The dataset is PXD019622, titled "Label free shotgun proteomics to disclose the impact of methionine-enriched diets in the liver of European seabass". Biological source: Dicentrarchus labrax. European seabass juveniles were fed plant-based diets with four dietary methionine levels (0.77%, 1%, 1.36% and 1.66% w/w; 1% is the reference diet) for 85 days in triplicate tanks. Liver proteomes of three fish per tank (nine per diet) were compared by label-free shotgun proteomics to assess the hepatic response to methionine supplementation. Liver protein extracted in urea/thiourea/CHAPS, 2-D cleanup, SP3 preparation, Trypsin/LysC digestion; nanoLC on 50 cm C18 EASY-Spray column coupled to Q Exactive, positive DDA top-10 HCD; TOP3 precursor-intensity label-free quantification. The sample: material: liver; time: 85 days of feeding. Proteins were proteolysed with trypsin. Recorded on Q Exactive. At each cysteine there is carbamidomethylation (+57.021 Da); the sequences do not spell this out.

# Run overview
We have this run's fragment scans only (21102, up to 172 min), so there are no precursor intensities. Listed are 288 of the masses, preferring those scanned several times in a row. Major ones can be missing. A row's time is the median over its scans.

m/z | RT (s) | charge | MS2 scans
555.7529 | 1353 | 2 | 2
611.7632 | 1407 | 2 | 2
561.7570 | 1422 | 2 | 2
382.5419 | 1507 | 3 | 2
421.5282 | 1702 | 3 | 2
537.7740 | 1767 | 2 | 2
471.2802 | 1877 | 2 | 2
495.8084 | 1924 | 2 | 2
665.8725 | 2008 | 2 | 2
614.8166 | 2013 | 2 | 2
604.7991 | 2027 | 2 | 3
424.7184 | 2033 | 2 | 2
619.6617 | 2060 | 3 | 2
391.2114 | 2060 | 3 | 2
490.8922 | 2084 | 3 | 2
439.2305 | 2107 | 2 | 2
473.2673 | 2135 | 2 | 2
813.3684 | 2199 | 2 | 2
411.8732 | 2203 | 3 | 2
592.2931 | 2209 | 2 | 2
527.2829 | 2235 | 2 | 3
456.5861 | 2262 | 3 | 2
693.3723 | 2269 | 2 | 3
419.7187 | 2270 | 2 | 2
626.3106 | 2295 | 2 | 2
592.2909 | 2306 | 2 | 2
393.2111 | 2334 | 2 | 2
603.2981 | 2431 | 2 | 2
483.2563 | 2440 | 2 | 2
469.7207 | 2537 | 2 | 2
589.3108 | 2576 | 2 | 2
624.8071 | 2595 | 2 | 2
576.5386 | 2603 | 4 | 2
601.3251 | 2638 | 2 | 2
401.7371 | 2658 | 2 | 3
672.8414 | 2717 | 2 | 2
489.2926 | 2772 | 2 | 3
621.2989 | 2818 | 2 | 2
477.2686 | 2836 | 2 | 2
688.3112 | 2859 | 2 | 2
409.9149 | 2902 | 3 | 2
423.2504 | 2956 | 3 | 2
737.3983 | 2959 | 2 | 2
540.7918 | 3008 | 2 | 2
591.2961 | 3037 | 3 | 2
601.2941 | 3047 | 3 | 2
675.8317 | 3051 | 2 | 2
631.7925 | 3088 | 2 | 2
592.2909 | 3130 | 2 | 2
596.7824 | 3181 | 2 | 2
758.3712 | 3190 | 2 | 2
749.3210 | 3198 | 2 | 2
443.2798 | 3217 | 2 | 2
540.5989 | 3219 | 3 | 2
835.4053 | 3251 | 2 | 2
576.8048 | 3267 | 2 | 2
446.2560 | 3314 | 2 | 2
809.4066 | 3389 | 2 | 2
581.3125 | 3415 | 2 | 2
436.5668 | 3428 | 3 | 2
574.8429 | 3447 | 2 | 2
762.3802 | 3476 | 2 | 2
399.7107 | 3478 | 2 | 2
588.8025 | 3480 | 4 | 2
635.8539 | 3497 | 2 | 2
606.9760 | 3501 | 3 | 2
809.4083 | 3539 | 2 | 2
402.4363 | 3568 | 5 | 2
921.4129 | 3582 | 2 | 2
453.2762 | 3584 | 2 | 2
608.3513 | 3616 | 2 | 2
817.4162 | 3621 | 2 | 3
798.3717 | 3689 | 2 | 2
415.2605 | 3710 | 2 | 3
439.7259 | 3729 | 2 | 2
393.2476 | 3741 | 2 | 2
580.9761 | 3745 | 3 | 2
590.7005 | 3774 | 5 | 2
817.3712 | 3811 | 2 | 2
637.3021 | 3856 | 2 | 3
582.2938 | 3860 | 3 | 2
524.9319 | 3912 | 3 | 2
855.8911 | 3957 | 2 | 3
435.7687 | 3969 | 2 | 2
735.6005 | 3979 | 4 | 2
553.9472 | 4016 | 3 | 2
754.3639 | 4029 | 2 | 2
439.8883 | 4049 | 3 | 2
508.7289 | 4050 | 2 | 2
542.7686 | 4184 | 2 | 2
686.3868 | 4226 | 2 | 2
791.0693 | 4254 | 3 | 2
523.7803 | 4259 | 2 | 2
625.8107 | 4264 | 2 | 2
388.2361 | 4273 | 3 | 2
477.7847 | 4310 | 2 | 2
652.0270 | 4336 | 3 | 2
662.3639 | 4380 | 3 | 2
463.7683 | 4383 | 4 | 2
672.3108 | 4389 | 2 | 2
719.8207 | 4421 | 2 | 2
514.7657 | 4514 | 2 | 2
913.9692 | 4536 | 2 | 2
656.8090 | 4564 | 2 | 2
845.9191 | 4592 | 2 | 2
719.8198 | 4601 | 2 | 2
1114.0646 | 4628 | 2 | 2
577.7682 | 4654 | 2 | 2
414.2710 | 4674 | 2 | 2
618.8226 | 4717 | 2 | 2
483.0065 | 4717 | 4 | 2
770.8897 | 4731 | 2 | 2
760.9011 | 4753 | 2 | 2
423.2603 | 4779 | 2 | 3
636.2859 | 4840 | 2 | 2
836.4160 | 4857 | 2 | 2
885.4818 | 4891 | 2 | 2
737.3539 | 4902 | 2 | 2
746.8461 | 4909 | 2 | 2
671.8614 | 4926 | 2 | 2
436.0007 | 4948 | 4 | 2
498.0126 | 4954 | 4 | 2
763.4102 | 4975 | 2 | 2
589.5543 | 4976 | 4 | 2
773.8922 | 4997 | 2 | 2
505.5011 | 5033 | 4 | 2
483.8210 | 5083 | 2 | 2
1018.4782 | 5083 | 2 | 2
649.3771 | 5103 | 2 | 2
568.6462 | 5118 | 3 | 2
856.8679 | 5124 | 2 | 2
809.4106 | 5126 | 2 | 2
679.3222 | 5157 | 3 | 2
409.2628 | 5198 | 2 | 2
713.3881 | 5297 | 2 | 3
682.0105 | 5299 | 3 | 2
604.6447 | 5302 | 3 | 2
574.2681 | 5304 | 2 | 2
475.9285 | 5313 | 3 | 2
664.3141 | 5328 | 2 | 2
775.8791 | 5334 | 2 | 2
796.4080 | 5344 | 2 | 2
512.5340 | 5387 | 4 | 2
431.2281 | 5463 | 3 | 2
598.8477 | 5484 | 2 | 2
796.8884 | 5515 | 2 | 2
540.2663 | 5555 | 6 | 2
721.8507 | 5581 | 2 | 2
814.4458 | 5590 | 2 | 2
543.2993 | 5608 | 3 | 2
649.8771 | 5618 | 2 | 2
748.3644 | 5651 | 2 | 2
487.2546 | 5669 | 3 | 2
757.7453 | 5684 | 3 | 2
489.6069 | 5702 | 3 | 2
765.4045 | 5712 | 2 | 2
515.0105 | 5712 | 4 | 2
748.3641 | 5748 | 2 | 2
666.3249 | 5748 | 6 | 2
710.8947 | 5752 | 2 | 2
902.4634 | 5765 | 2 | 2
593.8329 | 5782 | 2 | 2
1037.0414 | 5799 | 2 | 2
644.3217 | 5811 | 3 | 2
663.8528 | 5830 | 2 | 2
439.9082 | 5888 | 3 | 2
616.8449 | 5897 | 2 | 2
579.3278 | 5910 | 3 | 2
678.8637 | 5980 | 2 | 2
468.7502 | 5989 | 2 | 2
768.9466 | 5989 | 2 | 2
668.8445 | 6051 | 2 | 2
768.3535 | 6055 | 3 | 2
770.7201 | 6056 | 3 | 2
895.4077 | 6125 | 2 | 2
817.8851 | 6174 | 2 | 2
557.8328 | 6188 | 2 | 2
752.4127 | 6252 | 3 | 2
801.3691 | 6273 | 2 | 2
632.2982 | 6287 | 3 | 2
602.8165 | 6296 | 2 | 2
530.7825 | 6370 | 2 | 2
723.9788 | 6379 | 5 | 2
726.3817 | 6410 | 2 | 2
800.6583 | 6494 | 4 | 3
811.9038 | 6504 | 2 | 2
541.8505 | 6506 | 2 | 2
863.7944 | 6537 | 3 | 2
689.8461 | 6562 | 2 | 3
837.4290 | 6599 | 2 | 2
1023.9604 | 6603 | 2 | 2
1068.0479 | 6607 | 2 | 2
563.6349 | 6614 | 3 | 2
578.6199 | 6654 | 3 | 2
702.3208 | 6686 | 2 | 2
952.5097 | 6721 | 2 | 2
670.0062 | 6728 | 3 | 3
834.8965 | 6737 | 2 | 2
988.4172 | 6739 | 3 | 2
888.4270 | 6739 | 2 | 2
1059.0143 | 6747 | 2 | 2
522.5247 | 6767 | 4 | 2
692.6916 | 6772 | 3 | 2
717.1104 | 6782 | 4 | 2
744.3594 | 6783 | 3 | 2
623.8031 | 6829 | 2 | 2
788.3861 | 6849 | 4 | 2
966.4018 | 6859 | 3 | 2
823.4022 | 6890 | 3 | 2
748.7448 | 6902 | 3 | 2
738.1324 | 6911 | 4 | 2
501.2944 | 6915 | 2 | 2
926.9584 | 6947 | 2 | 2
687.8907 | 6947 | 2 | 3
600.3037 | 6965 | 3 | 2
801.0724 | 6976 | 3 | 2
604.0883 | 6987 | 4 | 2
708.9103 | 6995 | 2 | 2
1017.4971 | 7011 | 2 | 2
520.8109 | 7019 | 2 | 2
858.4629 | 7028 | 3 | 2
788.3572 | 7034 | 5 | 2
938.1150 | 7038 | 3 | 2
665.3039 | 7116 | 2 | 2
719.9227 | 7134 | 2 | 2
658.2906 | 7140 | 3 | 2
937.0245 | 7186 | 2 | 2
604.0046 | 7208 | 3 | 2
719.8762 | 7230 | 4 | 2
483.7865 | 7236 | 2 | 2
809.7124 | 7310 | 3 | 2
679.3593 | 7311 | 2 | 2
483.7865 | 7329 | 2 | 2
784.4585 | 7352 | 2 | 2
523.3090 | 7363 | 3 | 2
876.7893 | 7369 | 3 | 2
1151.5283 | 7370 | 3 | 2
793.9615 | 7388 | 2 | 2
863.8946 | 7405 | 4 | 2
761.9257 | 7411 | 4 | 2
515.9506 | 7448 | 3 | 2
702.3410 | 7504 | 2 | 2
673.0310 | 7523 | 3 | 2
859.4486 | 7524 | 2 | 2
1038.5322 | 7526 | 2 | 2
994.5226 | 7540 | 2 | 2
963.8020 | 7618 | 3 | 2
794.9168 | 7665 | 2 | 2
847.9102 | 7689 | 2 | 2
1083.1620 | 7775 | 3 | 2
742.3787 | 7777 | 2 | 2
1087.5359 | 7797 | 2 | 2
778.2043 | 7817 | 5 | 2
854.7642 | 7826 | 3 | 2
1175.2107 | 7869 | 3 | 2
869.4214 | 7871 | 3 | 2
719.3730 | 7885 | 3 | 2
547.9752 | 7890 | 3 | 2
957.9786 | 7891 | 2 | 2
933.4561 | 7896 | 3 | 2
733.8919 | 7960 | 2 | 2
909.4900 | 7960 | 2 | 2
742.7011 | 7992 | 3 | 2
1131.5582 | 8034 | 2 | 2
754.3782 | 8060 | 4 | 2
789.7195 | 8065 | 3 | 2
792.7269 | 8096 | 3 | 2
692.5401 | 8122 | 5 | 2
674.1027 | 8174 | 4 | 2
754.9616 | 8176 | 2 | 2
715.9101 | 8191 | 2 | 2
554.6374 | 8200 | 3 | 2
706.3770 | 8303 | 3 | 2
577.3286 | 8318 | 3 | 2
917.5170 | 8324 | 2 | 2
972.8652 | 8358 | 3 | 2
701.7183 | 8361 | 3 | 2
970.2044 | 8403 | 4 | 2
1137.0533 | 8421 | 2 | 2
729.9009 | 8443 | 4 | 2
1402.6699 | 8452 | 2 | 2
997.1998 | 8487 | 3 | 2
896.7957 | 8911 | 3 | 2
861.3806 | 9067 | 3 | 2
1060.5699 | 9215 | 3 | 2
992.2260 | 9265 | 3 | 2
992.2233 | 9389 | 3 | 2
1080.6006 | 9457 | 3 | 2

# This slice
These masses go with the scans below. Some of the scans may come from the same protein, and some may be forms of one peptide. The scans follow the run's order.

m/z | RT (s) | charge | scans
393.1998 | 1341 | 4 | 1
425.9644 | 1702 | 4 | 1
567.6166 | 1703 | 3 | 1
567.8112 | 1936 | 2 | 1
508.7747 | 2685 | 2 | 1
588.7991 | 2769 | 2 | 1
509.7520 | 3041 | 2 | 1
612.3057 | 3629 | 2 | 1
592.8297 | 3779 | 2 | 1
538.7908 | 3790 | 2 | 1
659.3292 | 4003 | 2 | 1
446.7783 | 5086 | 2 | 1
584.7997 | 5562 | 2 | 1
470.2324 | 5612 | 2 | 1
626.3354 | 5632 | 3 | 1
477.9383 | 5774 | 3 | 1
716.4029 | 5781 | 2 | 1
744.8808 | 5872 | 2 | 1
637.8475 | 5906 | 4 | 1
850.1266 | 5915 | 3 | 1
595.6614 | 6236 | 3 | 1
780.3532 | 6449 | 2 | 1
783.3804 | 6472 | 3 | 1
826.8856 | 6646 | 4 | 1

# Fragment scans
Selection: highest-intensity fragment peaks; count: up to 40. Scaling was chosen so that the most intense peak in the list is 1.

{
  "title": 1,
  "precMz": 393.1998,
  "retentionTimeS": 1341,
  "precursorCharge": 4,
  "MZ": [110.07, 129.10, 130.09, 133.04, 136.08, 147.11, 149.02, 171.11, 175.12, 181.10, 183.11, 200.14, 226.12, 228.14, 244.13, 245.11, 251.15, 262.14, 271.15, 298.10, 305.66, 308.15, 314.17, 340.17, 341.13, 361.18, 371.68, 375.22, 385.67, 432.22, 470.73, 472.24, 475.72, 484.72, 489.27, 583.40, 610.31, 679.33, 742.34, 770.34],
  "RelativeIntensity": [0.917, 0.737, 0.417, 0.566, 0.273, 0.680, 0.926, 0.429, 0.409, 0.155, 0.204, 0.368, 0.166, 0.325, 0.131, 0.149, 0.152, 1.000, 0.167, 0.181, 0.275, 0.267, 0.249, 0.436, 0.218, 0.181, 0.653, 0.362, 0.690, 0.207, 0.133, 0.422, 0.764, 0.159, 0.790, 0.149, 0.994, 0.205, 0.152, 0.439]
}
Ranked matches: unassigned

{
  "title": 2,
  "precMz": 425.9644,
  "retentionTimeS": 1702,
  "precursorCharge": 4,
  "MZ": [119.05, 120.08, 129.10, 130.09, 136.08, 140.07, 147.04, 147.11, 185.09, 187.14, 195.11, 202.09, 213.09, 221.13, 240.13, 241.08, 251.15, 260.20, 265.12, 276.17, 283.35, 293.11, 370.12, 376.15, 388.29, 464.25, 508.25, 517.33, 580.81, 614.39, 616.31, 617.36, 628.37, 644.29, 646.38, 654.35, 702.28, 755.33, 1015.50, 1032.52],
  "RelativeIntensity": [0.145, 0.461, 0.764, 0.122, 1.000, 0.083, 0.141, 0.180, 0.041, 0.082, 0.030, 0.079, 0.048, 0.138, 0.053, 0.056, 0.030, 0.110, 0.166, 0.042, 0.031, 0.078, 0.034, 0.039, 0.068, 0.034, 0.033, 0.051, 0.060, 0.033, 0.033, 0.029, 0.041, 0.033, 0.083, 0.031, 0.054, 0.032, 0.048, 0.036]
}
Ranked matches:
* YETFKQEEEEKLK [0.99]
Protein: Ubiquitin carboxyl-terminal hydrolase (uchl3, A0A8C4DZA0)
Annotation: 120.08 immonium F | 129.10 y1-H2O | 130.09 y1-NH3 | 136.08 immonium Y | 147.11 y1 | 260.20 y2 | 265.12 a2 | 276.17 internal-FK | 293.11 b2 | 376.15 b3-H2O | 388.29 y3 | 508.25 y8-NH3 2+ | 517.33 y4 | 580.81 y9 2+ | 628.37 y5-H2O | 646.38 y5 | 654.35 y10 2+ | 1015.50 y8-NH3 | 1032.52 y8

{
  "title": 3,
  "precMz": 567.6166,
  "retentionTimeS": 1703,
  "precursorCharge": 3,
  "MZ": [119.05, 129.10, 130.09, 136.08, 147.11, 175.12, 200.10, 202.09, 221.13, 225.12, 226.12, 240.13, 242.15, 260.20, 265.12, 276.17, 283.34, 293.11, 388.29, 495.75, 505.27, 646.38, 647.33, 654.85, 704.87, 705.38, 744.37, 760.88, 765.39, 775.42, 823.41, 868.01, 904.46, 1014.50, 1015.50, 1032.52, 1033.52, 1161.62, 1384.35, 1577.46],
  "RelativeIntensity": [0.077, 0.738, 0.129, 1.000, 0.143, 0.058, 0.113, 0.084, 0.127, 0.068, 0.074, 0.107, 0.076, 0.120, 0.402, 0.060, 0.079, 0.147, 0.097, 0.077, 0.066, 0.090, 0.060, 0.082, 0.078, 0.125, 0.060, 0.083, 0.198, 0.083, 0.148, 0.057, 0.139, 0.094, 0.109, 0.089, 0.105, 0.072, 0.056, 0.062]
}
The same neutral mass as scan 2, in a different charge state and at about the same time. Shared peaks include scan 2's b2, y1, y2, y3, y5 and y8.
Ranked matches:
* YETFKQEEEEKLK [0.99]
Protein: Ubiquitin carboxyl-terminal hydrolase (uchl3, A0A8C4DZA0)
Annotation: 129.10 y1-H2O | 130.09 y1-NH3 | 136.08 immonium Y | 147.11 y1 | 260.20 y2 | 265.12 a2 | 276.17 internal-FK | 293.11 b2 | 388.29 y3 | 505.27 internal-TFKQ | 646.38 y5 | 704.87 y11 2+ | 705.38 y11 2+ isotope | 775.42 y6 | 904.46 y7 | 1014.50 y8-H2O | 1015.50 y8-NH3 | 1032.52 y8 | 1033.52 y8 isotope

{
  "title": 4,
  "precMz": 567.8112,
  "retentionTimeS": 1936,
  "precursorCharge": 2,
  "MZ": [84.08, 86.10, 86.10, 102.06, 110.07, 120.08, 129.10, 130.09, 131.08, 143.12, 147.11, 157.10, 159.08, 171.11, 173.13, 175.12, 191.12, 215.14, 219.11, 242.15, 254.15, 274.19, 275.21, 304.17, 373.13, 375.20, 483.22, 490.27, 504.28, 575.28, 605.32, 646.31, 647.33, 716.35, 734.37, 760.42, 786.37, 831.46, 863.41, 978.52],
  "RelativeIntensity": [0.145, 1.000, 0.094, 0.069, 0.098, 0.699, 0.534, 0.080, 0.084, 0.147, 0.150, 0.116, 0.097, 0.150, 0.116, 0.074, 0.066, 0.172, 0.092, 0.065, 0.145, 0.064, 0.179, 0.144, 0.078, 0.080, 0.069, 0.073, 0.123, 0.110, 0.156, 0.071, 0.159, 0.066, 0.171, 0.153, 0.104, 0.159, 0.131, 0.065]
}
Ranked matches:
* GVFAIQEDKK [0.99]
Protein: NADH-cytochrome b5 reductase (LOC127359285, A0A8C4I1R2)
Annotation: 84.08 immonium K-NH3 | 86.10 immonium L/I | 102.06 immonium E | 120.08 immonium F | 129.10 a2 | 130.09 y1-NH3 | 147.11 y1 | 157.10 b2 | 191.12 internal-FA-CO | 219.11 internal-FA | 242.15 internal-IQ | 275.21 y2 | 304.17 b3 | 373.13 internal-QED | 375.20 b4 | 647.33 y5 | 760.42 y6 | 831.46 y7 | 978.52 y8

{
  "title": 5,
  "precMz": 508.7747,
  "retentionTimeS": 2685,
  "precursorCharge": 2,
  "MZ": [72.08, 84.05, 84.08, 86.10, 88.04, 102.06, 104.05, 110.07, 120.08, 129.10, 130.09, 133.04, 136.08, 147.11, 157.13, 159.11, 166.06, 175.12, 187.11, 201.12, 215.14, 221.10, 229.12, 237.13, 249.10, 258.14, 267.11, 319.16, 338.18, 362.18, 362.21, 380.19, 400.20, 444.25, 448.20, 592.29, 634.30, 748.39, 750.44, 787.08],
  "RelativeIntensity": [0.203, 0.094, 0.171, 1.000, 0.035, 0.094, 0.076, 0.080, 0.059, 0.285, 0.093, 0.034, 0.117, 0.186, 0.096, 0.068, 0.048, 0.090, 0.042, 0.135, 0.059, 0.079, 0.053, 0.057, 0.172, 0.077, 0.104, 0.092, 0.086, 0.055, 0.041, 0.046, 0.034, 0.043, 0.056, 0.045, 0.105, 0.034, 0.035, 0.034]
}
Ranked matches:
* EHLFTLEK [0.95]
Protein: Uncharacterized protein (myg1, A0A8C4F4U6)
Annotation: 84.05 immonium E-H2O | 84.08 immonium K-NH3 | 86.10 immonium L/I | 102.06 a1 | 110.07 immonium H | 120.08 immonium F | 129.10 y1-H2O | 130.09 y1-NH3 | 147.11 y1 | 215.14 internal-TL | 237.13 y4-NH3 2+ | 249.10 b2-H2O | 258.14 y2-H2O | 267.11 b2 | 362.18 b3-H2O | 362.21 internal-LFT | 380.19 b3 | 444.25 y7 2+ | 750.44 y6

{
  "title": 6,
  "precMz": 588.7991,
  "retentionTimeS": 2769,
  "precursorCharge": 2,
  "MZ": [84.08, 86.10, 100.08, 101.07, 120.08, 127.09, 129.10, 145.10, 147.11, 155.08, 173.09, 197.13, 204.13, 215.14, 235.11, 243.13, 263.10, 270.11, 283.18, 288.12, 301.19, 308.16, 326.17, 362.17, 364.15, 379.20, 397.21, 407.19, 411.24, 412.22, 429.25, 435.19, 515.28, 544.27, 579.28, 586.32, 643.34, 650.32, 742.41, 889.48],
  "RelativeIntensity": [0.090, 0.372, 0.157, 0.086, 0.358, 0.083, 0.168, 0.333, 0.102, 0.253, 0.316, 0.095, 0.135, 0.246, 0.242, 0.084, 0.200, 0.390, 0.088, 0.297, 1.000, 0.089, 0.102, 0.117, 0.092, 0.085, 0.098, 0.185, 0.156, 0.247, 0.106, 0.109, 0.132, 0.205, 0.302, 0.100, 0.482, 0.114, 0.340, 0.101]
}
Ranked matches:
* ATDFVVDQPGK [0.99]
Protein: Isocitrate dehydrogenase [NADP] (LOC127351665, A0A8P4KP57)
Annotation: 84.08 immonium K-NH3 | 101.07 immonium Q | 120.08 immonium F | 129.10 y1-H2O | 145.10 a2 | 147.11 y1 | 155.08 b2-H2O | 173.09 b2 | 204.13 y2 | 235.11 internal-DF-CO | 263.10 internal-DF | 270.11 b3-H2O | 283.18 y3-H2O | 288.12 b3 | 301.19 y3 | 362.17 internal-DFV | 364.15 internal-TDF | 407.19 a4 | 411.24 y4-H2O | 412.22 y4-NH3 | 429.25 y4 | 435.19 b4 | 544.27 y5 | 643.34 y6 | 742.41 y7 | 889.48 y8

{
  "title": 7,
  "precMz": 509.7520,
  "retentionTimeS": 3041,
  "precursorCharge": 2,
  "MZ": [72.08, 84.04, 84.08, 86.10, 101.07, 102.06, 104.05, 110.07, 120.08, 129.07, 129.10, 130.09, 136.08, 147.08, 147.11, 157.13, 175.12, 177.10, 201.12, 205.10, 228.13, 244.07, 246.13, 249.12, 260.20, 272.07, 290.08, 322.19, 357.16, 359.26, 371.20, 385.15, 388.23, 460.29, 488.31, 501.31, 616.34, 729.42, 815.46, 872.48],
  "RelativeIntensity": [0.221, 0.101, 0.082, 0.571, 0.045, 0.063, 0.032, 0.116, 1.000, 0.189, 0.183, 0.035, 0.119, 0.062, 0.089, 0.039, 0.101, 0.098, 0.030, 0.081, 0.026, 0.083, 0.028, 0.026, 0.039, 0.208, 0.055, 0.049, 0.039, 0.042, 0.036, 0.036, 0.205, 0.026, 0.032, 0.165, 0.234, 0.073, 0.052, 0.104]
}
Ranked matches:
* ECIDIGGVR [0.99]
Protein: L-type lectin-like domain-containing protein (lman2, A0A8P4GA98)
Annotation: 72.08 immonium V | 84.04 immonium E-H2O | 86.10 immonium L/I | 102.06 a1 | 175.12 y1 | 228.13 internal-IGG | 272.07 b2-H2O | 290.08 b2 | 371.20 y4-NH3 | 385.15 b3-H2O | 388.23 y4 | 501.31 y5 | 616.34 y6 | 729.42 y7
Another precursor seems to contribute: FGGGNVEVLK (2+, m/z 510.28): 147.11 y1 | 205.10 b2 | 260.20 y2 | 359.26 y3 | 488.31 y4 | 815.46 y8 | 872.48 y9

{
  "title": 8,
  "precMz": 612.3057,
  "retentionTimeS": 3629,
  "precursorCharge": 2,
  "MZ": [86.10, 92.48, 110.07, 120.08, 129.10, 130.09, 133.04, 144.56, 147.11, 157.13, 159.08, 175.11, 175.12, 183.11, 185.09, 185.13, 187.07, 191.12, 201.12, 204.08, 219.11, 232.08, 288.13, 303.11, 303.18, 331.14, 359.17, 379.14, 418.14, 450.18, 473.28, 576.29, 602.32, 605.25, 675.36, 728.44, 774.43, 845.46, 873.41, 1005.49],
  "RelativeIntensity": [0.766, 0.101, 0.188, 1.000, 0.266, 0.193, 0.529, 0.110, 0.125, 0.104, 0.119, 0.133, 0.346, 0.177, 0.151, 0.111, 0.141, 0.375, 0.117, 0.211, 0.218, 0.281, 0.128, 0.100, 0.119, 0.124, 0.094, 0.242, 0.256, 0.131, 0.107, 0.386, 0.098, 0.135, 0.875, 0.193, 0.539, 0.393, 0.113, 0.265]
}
Ranked matches:
* FACAVVCIQR [0.99]
Protein: ATP-binding cassette sub-family E member 1 (abce1, A0A8C4DTH6)
Annotation: 86.10 immonium L/I | 120.08 immonium F | 133.04 immonium C(cam) | 175.12 y1 | 191.12 a2 | 204.08 internal-AC-CO | 219.11 b2 | 232.08 internal-AC | 303.11 internal-ACA | 303.18 y2 | 331.14 internal-CAV | 379.14 b3 | 450.18 b4 | 576.29 y4 | 675.36 y5 | 774.43 y6 | 845.46 y7 | 1005.49 y8

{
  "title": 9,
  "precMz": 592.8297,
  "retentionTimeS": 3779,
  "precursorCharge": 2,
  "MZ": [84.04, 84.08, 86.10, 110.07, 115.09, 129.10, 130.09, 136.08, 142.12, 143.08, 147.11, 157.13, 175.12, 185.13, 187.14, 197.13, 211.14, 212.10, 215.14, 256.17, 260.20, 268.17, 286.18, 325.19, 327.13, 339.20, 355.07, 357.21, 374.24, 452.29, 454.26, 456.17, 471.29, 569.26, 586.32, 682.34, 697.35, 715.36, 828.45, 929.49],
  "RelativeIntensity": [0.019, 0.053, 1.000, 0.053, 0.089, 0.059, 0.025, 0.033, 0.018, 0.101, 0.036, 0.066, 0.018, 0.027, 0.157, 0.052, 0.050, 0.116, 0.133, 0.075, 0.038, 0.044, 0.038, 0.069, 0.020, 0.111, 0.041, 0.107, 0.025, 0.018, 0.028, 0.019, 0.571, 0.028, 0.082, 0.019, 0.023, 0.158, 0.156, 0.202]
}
Ranked matches:
* AAITLEDPNIK [0.99]
Protein: NADH-cytochrome b5 reductase (LOC127359285, A0A8C4I1R2)
Annotation: 84.04 immonium E-H2O | 84.08 immonium K-NH3 | 86.10 immonium L/I | 115.09 a2 | 129.10 y1-H2O | 130.09 y1-NH3 | 143.08 b2 | 147.11 y1 | 157.13 internal-AI-CO | 185.13 internal-AI | 187.14 internal-IT-CO | 197.13 internal-IT-H2O | 212.10 internal-PN | 215.14 internal-IT | 256.17 b3 | 260.20 y2 | 268.17 internal-AIT-H2O | 286.18 internal-AIT | 325.19 internal-PNI | 327.13 internal-DPN | 339.20 b4-H2O | 357.21 b4 | 374.24 y3 | 452.29 b5-H2O | 454.26 y4-NH3 | 456.17 internal-EDPN | 471.29 y4 | 586.32 y5 | 697.35 y6-H2O | 715.36 y6 | 828.45 y7 | 929.49 y8

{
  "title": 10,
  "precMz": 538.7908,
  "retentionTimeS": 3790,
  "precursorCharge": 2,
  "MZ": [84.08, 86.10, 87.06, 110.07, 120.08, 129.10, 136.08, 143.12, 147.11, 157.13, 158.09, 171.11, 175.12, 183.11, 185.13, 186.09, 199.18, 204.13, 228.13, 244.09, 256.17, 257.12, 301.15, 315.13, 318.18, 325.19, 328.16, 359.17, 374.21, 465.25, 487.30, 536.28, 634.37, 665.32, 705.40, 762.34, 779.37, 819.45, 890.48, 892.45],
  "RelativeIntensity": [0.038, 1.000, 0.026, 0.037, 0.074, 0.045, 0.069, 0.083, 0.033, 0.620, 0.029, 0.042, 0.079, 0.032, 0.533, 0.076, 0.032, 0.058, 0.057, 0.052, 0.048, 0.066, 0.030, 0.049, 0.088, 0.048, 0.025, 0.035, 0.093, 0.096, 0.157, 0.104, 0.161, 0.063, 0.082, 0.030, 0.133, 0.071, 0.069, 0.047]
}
Ranked matches:
* ALLNEAFNGK [0.99]
Protein: Glycine N-methyltransferase (gnmt, A0A8P4JUS2)
Annotation: 84.08 immonium K-NH3 | 86.10 immonium L/I | 87.06 immonium N | 120.08 immonium F | 129.10 y1-H2O | 147.11 y1 | 157.13 a2 | 185.13 b2 | 204.13 y2 | 228.13 internal-LN | 244.09 internal-NE | 301.15 y3-NH3 | 315.13 internal-NEA | 318.18 y3 | 465.25 y4 | 536.28 y5 | 665.32 y6 | 762.34 y7-NH3 | 779.37 y7 | 892.45 y8
Another precursor seems to contribute: LAANAFLAQR (2+, m/z 537.81): 175.12 y1 | 256.17 b3 | 374.21 y3 | 487.30 y4 | 634.37 y5 | 705.40 y6 | 819.45 y7 | 890.48 y8

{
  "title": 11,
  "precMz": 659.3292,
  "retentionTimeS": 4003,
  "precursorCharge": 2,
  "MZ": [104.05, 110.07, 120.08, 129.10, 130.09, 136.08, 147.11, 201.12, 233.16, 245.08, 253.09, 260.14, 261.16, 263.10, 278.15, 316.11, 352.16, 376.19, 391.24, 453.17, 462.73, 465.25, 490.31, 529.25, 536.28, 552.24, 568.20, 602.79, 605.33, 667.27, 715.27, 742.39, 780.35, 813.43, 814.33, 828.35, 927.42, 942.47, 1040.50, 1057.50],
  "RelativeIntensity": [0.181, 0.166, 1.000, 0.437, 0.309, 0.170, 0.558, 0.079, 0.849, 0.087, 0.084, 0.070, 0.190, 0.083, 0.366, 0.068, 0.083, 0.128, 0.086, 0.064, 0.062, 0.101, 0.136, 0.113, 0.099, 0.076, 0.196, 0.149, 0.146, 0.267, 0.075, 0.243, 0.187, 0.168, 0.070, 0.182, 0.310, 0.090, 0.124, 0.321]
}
Ranked matches: unknown

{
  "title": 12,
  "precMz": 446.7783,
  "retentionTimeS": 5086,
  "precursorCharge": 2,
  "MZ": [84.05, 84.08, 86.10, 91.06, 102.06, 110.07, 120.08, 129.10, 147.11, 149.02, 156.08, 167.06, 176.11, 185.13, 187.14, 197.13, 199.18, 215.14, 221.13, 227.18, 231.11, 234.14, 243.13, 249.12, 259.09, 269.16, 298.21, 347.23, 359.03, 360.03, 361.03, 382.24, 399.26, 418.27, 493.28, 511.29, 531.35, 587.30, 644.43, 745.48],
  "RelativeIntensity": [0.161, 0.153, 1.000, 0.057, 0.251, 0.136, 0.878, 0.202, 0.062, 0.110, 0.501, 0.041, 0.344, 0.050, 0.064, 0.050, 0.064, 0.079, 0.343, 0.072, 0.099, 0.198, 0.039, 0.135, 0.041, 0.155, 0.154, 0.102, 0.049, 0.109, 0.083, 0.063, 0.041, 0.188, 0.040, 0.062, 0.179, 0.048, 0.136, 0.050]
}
Ranked matches:
* FTIIALSK [0.99]
Protein: Ubiquitin carboxyl-terminal hydrolase (uchl3, A0A8C4DZA0)
Annotation: 84.08 immonium K-NH3 | 86.10 immonium L/I | 120.08 immonium F | 129.10 y1-H2O | 147.11 y1 | 185.13 internal-IA | 187.14 internal-TI-CO | 197.13 internal-TI-H2O | 199.18 internal-II-CO | 215.14 internal-TI | 221.13 a2 | 227.18 internal-II | 231.11 b2-H2O | 234.14 y2 | 249.12 b2 | 298.21 internal-IIA | 347.23 y3 | 399.26 internal-TIIA | 418.27 y4 | 531.35 y5 | 644.43 y6 | 745.48 y7

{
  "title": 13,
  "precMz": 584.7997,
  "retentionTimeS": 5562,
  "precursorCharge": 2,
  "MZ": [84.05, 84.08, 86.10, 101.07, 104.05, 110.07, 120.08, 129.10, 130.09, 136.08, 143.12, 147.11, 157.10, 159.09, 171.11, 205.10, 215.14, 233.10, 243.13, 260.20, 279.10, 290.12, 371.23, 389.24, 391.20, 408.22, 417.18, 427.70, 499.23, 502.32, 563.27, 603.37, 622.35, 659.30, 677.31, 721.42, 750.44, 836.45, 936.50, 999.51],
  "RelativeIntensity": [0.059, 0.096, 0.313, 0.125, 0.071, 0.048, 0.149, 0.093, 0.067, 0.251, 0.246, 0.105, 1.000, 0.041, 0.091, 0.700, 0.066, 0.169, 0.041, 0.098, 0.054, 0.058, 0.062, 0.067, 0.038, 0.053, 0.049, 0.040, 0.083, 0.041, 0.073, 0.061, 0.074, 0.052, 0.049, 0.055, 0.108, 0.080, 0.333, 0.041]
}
Ranked matches:
* TMGEFTLEIK [0.99]
Protein: ATP-binding cassette sub-family E member 1 (abce1, A0A8C4DTH6)
Annotation: 84.05 immonium E-H2O | 84.08 immonium K-NH3 | 86.10 immonium L/I | 104.05 immonium M | 120.08 immonium F | 129.10 y1-H2O | 130.09 y1-NH3 | 147.11 y1 | 205.10 a2 | 215.14 internal-TL | 233.10 b2 | 243.13 internal-LE | 260.20 y2 | 290.12 b3 | 371.23 y3-H2O | 389.24 y3 | 502.32 y4 | 603.37 y5 | 750.44 y6 | 936.50 y8
Another precursor seems to contribute: AVYDVTLNFK (2+, m/z 585.31): 171.11 b2 | 408.22 y3 | 622.35 y5 | 721.42 y6 | 836.45 y7 | 999.51 y8

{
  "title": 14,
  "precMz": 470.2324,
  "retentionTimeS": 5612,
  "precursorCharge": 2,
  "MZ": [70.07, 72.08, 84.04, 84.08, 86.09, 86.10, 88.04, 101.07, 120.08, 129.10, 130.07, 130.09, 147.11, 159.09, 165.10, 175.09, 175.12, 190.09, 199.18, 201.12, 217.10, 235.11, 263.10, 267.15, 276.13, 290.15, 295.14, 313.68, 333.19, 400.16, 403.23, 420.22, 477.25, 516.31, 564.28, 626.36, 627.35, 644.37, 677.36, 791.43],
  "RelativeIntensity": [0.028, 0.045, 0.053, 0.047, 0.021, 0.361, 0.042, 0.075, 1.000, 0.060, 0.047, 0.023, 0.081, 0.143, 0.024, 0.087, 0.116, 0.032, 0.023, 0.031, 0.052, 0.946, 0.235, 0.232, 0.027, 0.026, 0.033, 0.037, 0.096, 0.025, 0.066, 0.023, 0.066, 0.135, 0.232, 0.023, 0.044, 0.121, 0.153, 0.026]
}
Ranked matches:
* DFLSGSWK [0.99]
Protein: Ethanolamine kinase (A0A8P4K323)
Annotation: 84.08 immonium K-NH3 | 86.10 immonium L/I | 88.04 a1 | 120.08 immonium F | 129.10 y1-H2O | 130.09 y1-NH3 | 147.11 y1 | 159.09 immonium W | 201.12 internal-LS | 235.11 a2 | 263.10 b2 | 333.19 y2 | 420.22 y3 | 477.25 y4 | 564.28 y5 | 677.36 y6

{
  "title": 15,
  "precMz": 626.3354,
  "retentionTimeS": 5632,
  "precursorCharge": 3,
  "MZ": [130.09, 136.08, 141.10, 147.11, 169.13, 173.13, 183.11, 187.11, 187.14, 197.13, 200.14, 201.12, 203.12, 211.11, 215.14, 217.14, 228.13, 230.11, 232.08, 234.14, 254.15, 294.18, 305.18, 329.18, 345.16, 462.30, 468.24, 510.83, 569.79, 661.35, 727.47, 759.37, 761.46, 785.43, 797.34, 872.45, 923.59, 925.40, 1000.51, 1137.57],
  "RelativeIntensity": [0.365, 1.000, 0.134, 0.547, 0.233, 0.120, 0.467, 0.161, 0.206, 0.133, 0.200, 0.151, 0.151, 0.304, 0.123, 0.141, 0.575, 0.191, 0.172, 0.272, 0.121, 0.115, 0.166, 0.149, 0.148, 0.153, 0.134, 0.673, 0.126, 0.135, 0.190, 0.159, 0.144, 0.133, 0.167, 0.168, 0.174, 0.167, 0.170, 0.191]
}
Ranked matches:
* LNTQVALHQLYQYASK [0.99]
Protein: Plexin b2a, tandem duplicate 1 (LOC127358667, A0A8C4EG40)
Annotation: 130.09 y1-NH3 | 136.08 immonium Y | 147.11 y1 | 200.14 a2 | 211.11 b2-NH3 | 228.13 b2 | 230.11 internal-TQ | 234.14 y2 | 305.18 y3 | 329.18 b3 | 468.24 y4 | 661.35 y11 2+ | 759.37 y6 | 872.45 y7 | 1000.51 y8 | 1137.57 y9

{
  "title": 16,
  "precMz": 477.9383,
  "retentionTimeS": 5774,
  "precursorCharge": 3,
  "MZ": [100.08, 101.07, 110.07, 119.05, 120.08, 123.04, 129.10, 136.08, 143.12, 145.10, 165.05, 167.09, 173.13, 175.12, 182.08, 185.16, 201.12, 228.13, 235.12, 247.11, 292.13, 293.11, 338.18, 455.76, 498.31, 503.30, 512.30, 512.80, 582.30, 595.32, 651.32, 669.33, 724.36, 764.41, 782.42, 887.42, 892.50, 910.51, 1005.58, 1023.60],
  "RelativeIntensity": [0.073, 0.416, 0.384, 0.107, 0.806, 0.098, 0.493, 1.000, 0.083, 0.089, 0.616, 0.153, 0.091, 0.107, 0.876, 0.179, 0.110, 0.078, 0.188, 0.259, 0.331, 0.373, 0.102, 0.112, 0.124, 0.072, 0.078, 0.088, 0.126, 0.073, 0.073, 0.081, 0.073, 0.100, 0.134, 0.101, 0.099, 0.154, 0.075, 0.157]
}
Ranked matches:
* LKPHSLFSLVQY [0.90]
Protein: Adenine phosphoribosyltransferase (aprt, A0A8P4GEQ2)
Annotation: 101.07 immonium Q | 110.07 immonium H | 120.08 immonium F | 136.08 immonium Y | 173.13 internal-SL-CO | 182.08 y1 | 201.12 internal-SL | 228.13 internal-VQ | 235.12 internal-PH | 292.13 y2-H2O | 293.11 y2-NH3 | 338.18 internal-HSL | 455.76 b8 2+ | 503.30 b9-H2O 2+ | 512.30 b9 2+ | 512.80 b9 2+ isotope | 582.30 internal-PHSLF | 669.33 internal-PHSLFS | 892.50 b8-H2O | 910.51 b8 | 1005.58 b9-H2O | 1023.60 b9

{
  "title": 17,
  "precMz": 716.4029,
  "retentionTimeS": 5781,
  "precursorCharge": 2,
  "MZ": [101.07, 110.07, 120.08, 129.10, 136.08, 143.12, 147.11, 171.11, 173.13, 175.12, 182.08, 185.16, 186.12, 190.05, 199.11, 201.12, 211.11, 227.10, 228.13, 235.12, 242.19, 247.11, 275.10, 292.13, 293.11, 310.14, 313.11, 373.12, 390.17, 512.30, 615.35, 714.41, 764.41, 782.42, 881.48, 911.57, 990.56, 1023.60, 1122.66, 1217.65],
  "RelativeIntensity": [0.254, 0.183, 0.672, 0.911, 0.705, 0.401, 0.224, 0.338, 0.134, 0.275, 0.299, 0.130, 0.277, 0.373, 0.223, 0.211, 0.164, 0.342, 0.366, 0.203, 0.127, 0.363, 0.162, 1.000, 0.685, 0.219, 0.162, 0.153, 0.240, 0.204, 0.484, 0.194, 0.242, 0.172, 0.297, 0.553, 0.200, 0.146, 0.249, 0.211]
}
Same neutral mass as scan 16, in a different charge state and at about the same time. Shared peaks include scan 16's b9, b9 2+ and y1.
Ranked matches:
* LKPHSLFSLVQY [0.90]
Protein: Adenine phosphoribosyltransferase (aprt, A0A8P4GEQ2)
Annotation: 101.07 immonium Q | 110.07 immonium H | 120.08 immonium F | 136.08 immonium Y | 182.08 y1 | 242.19 b2 | 292.13 y2-H2O | 293.11 y2-NH3 | 310.14 y2 | 512.30 b9 2+ | 1023.60 b9 | 1122.66 b10

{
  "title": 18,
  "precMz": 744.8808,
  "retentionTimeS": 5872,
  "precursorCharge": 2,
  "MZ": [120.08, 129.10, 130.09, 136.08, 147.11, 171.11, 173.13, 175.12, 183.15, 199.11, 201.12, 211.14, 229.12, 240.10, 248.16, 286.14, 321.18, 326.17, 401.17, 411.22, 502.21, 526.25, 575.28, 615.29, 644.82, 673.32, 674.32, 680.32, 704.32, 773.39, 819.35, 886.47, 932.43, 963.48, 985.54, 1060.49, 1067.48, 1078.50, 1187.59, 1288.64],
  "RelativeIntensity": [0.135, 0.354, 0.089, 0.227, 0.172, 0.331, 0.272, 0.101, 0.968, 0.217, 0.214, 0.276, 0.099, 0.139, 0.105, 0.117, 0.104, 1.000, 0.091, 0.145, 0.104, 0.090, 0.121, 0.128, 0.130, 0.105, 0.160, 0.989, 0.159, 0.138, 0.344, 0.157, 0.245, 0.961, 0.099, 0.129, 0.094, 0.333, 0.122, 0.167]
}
Ranked matches:
* SLPIDPSVPFDSSK [0.90]
Protein: NADPH:adrenodoxin oxidoreductase, mitochondrial (fdxr, A0A8C4DV11)
Annotation: 120.08 immonium F | 129.10 y1-H2O | 130.09 y1-NH3 | 147.11 y1 | 173.13 a2 | 201.12 b2 | 321.18 y3 | 326.17 internal-PID | 644.82 y12 2+ | 680.32 y6 | 963.48 y9 | 1060.49 y10-H2O | 1078.50 y10 | 1288.64 y12

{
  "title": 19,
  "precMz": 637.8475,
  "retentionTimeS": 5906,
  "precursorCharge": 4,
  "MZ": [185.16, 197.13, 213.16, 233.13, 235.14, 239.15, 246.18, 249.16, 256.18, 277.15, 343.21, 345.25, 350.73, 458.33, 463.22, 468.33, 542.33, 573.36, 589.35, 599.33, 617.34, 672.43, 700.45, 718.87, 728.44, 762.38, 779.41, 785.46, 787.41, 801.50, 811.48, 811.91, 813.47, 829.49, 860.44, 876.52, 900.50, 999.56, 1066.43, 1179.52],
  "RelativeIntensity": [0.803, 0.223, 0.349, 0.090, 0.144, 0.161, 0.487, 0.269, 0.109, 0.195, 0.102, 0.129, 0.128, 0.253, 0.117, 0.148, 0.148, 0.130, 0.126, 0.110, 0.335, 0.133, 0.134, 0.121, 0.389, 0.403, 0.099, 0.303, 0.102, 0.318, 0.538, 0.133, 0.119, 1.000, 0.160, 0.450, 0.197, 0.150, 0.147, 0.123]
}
Ranked matches:
* LVVRPYTPVSSDDDKGFVDLVVK [0.99]
Protein: NADH-cytochrome b5 reductase (LOC127359285, A0A8C4I1R2)
Annotation: 185.16 a2 | 197.13 internal-PV | 213.16 b2 | 246.18 y2 | 256.18 internal-VR | 345.25 y3 | 458.33 y4 | 468.33 b4 | 573.36 y5 | 672.43 y6 | 700.45 a6 | 718.87 y13 2+ | 728.44 b6 | 762.38 y14 2+ | 779.41 y21 3+ | 801.50 a7 | 811.48 b7-H2O | 811.91 y15 2+ | 829.49 b7 | 860.44 y16 2+ | 876.52 y8

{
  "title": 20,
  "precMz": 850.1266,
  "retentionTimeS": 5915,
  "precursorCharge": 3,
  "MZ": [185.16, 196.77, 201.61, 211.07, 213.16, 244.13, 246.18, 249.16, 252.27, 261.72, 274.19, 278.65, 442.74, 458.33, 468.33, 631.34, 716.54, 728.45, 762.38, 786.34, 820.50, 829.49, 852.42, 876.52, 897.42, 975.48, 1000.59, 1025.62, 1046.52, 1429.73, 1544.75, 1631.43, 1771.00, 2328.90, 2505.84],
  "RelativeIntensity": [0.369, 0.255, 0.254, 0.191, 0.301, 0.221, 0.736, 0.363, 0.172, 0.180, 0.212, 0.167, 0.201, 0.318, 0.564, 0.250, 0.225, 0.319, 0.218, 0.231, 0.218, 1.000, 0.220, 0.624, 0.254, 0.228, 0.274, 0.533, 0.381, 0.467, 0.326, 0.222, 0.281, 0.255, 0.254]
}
The same neutral mass as scan 19, in a different charge state and at about the same time. The peaks in common include scan 19's b2, b4, b6, b7, y2, y4, y8 and y14 2+.
Ranked matches:
* LVVRPYTPVSSDDDKGFVDLVVK [0.90]
Protein: NADH-cytochrome b5 reductase (LOC127359285, A0A8C4I1R2)
Annotation: 185.16 a2 | 213.16 b2 | 244.13 internal-DK | 246.18 y2 | 274.19 b5-H2O 2+ | 458.33 y4 | 468.33 b4 | 728.45 b6 | 762.38 y14 2+ | 829.49 b7 | 876.52 y8 | 1025.62 b9 | 1429.73 b13 | 1544.75 b14

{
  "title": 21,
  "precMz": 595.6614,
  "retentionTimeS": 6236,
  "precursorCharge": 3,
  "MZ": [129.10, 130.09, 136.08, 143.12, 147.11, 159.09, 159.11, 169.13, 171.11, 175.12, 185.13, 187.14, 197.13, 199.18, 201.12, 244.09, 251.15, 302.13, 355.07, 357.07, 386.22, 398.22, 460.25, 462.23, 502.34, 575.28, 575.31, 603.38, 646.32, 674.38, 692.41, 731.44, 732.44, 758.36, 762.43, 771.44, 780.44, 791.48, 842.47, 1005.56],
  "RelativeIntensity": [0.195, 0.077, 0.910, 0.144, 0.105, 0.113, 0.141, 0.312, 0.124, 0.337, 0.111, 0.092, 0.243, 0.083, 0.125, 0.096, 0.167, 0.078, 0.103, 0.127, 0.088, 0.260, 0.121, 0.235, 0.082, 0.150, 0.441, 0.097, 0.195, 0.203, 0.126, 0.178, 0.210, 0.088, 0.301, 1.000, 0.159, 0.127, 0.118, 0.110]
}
Ranked matches:
* IHFPLATYAPVISAER [0.99]
Protein: a variant or close relative of Tubulin alpha chain (LOC127378933, A0A8C4IV72)
Annotation: 136.08 immonium Y | 169.13 internal-PV-CO | 175.12 y1 | 185.13 internal-LA | 197.13 internal-PV | 201.12 internal-IS | 251.15 b2 | 386.22 y7 2+ | 398.22 b3 | 462.23 y4 | 575.31 y5 | 674.38 y6 | 762.43 b7-H2O | 771.44 y7 | 780.44 b7 | 842.47 y8

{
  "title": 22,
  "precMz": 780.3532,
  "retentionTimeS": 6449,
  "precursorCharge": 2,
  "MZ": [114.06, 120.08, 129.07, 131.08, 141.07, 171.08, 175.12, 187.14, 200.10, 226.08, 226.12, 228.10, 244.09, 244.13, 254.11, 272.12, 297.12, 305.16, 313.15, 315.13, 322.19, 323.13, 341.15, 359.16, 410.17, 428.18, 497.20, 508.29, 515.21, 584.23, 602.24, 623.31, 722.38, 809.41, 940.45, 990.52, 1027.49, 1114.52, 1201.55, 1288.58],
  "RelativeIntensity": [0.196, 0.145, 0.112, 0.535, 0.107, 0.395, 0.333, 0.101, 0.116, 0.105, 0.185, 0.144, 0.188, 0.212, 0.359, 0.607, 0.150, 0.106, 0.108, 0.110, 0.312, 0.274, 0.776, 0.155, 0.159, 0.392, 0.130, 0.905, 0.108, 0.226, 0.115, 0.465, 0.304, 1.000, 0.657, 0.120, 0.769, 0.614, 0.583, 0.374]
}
Ranked matches:
* [Acetyl]-AGTSSSSMSVDSVFR [0.99]
Protein: Glycine N-methyltransferase (gnmt, A0A8P4JUS2)
Annotation: 114.06 b1 | 120.08 immonium F | 171.08 b2 | 175.12 y1 | 244.13 a3 | 254.11 b3-H2O | 272.12 b3 | 305.16 y2-NH3 | 322.19 y2 | 341.15 b4-H2O | 359.16 b4 | 428.18 b5-H2O | 508.29 y4 | 515.21 b6-H2O | 602.24 b7-H2O | 623.31 y5 | 722.38 y6 | 809.41 y7 | 940.45 y8 | 1027.49 y9 | 1114.52 y10 | 1201.55 y11 | 1288.58 y12

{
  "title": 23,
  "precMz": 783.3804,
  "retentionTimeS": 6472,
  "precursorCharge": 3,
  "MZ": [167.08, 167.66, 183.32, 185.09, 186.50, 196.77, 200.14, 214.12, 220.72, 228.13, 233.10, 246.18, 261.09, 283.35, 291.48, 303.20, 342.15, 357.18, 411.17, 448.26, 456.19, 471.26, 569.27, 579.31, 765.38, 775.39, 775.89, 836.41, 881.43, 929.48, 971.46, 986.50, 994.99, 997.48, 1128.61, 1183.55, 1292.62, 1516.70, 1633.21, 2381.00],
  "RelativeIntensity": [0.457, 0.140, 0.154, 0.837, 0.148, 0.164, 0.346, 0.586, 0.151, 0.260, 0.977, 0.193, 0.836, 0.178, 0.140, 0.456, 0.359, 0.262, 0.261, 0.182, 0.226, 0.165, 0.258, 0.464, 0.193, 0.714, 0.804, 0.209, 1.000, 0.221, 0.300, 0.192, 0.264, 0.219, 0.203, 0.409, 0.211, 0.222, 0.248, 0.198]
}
Ranked matches:
* EMVNLPDTRPEMVAADFEGVK [0.99]
Protein: NADPH:adrenodoxin oxidoreductase, mitochondrial (fdxr, A0A8C4DV11)
Annotation: 200.14 internal-NL-CO | 214.12 internal-VN | 228.13 internal-NL | 233.10 a2 | 246.18 y2 | 261.09 b2 | 303.20 y3 | 342.15 b3-H2O | 357.18 internal-VAAD | 456.19 b4-H2O | 569.27 b5-H2O | 579.31 y5 | 765.38 y7 | 775.39 y14 2+ | 775.89 y14 2+ isotope | 836.41 y8 | 881.43 y16 2+ | 994.99 y18 2+ | 1292.62 y12

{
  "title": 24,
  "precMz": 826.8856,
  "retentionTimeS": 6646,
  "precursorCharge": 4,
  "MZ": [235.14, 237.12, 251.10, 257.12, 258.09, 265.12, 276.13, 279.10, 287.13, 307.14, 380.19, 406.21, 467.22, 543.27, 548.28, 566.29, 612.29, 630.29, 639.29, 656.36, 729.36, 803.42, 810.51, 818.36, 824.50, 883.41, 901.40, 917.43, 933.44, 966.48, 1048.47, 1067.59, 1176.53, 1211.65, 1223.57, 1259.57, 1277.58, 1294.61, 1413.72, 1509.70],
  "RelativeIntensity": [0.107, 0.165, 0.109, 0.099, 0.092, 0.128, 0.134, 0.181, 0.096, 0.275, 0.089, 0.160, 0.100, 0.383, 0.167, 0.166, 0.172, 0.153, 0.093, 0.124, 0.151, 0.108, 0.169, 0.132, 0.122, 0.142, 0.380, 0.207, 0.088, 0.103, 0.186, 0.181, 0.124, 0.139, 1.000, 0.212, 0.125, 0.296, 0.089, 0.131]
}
Ranked matches:
* LEHSVYGDFQTYVAGQSQAPCYFIHVCK [0.99]
Protein: Glycine N-methyltransferase (gnmt, A0A8P4JUS2)
Annotation: 237.12 internal-TY-CO | 257.12 internal-AGQ | 258.09 internal-PC | 265.12 internal-TY | 276.13 internal-FQ | 287.13 internal-SQA | 307.14 y2 | 380.19 b3 | 406.21 y3 | 467.22 b4 | 543.27 y4 | 548.28 b5-H2O | 566.29 b5 | 612.29 y9 2+ | 630.29 b11-H2O 2+ | 639.29 b11 2+ | 656.36 y5 | 729.36 b6 | 803.42 y6 | 818.36 internal-PCYFIH | 883.41 y15 2+ | 901.40 b8 | 966.48 y7 | 1048.47 b9 | 1176.53 b10 | 1223.57 y9 | 1259.57 b11-H2O | 1277.58 b11 | 1294.61 y10 | 1509.70 y12

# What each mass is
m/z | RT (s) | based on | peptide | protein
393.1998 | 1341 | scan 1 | unknown | -
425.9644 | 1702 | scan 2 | YETFKQEEEEKLK | uchl3
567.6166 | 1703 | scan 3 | YETFKQEEEEKLK | uchl3
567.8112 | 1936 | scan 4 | GVFAIQEDKK | NADH-cytochrome b5 reductase (A0A8C4I1R2)
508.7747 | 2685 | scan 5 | EHLFTLEK | myg1
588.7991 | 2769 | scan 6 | ATDFVVDQPGK | Isocitrate dehydrogenase [NADP] (A0A8P4KP57)
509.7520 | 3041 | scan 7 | ECIDIGGVR | lman2
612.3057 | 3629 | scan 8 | FACAVVCIQR | abce1
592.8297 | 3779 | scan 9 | AAITLEDPNIK | NADH-cytochrome b5 reductase (A0A8C4I1R2)
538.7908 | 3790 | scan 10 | ALLNEAFNGK | gnmt
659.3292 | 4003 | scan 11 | unknown | -
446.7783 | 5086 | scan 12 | FTIIALSK | uchl3
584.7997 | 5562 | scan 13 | TMGEFTLEIK | abce1
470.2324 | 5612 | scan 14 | DFLSGSWK | Ethanolamine kinase (A0A8P4K323)
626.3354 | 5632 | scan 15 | LNTQVALHQLYQYASK | Plexin b2a, tandem duplicate 1 (A0A8C4EG40)
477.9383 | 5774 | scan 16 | LKPHSLFSLVQY | aprt
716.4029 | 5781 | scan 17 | LKPHSLFSLVQY | aprt
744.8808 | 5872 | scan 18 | SLPIDPSVPFDSSK | fdxr
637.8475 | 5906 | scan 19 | LVVRPYTPVSSDDDKGFVDLVVK | NADH-cytochrome b5 reductase (A0A8C4I1R2)
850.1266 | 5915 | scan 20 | LVVRPYTPVSSDDDKGFVDLVVK | NADH-cytochrome b5 reductase (A0A8C4I1R2)
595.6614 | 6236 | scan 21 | IHFPLATYAPVISAER | a variant or close relative of Tubulin alpha chain (A0A8C4IV72)
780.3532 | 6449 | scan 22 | [Acetyl]-AGTSSSSMSVDSVFR | gnmt
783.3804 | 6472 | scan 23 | EMVNLPDTRPEMVAADFEGVK | fdxr
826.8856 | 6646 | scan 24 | LEHSVYGDFQTYVAGQSQAPCYFIHVCK | gnmt

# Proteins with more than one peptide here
- Scans 2, 3 and 12: 2 peptides of Ubiquitin carboxyl-terminal hydrolase (uchl3, A0A8C4DZA0). These scans cover residues 62-74 and 222-229 of its 232 residues.
- Scans 4, 9, 19 and 20: 3 peptides of NADH-cytochrome b5 reductase (LOC127359285, A0A8C4I1R2). These scans cover residues 45-55, 102-124 and 168-177 of its 314 residues.
- Scans 8 and 13: 2 peptides of ATP-binding cassette sub-family E member 1 (abce1, A0A8C4DTH6). These scans cover residues 225-234 and 356-365 of its 599 residues.
- Scans 10, 22 and 24: 3 peptides of Glycine N-methyltransferase (gnmt, A0A8P4JUS2). These scans cover residues 2-16 and 263-300 of its 303 residues.
- Scans 18 and 23: 2 peptides of NADPH:adrenodoxin oxidoreductase, mitochondrial (fdxr, A0A8C4DV11). These scans cover residues 251-271 and 372-385 of its 497 residues.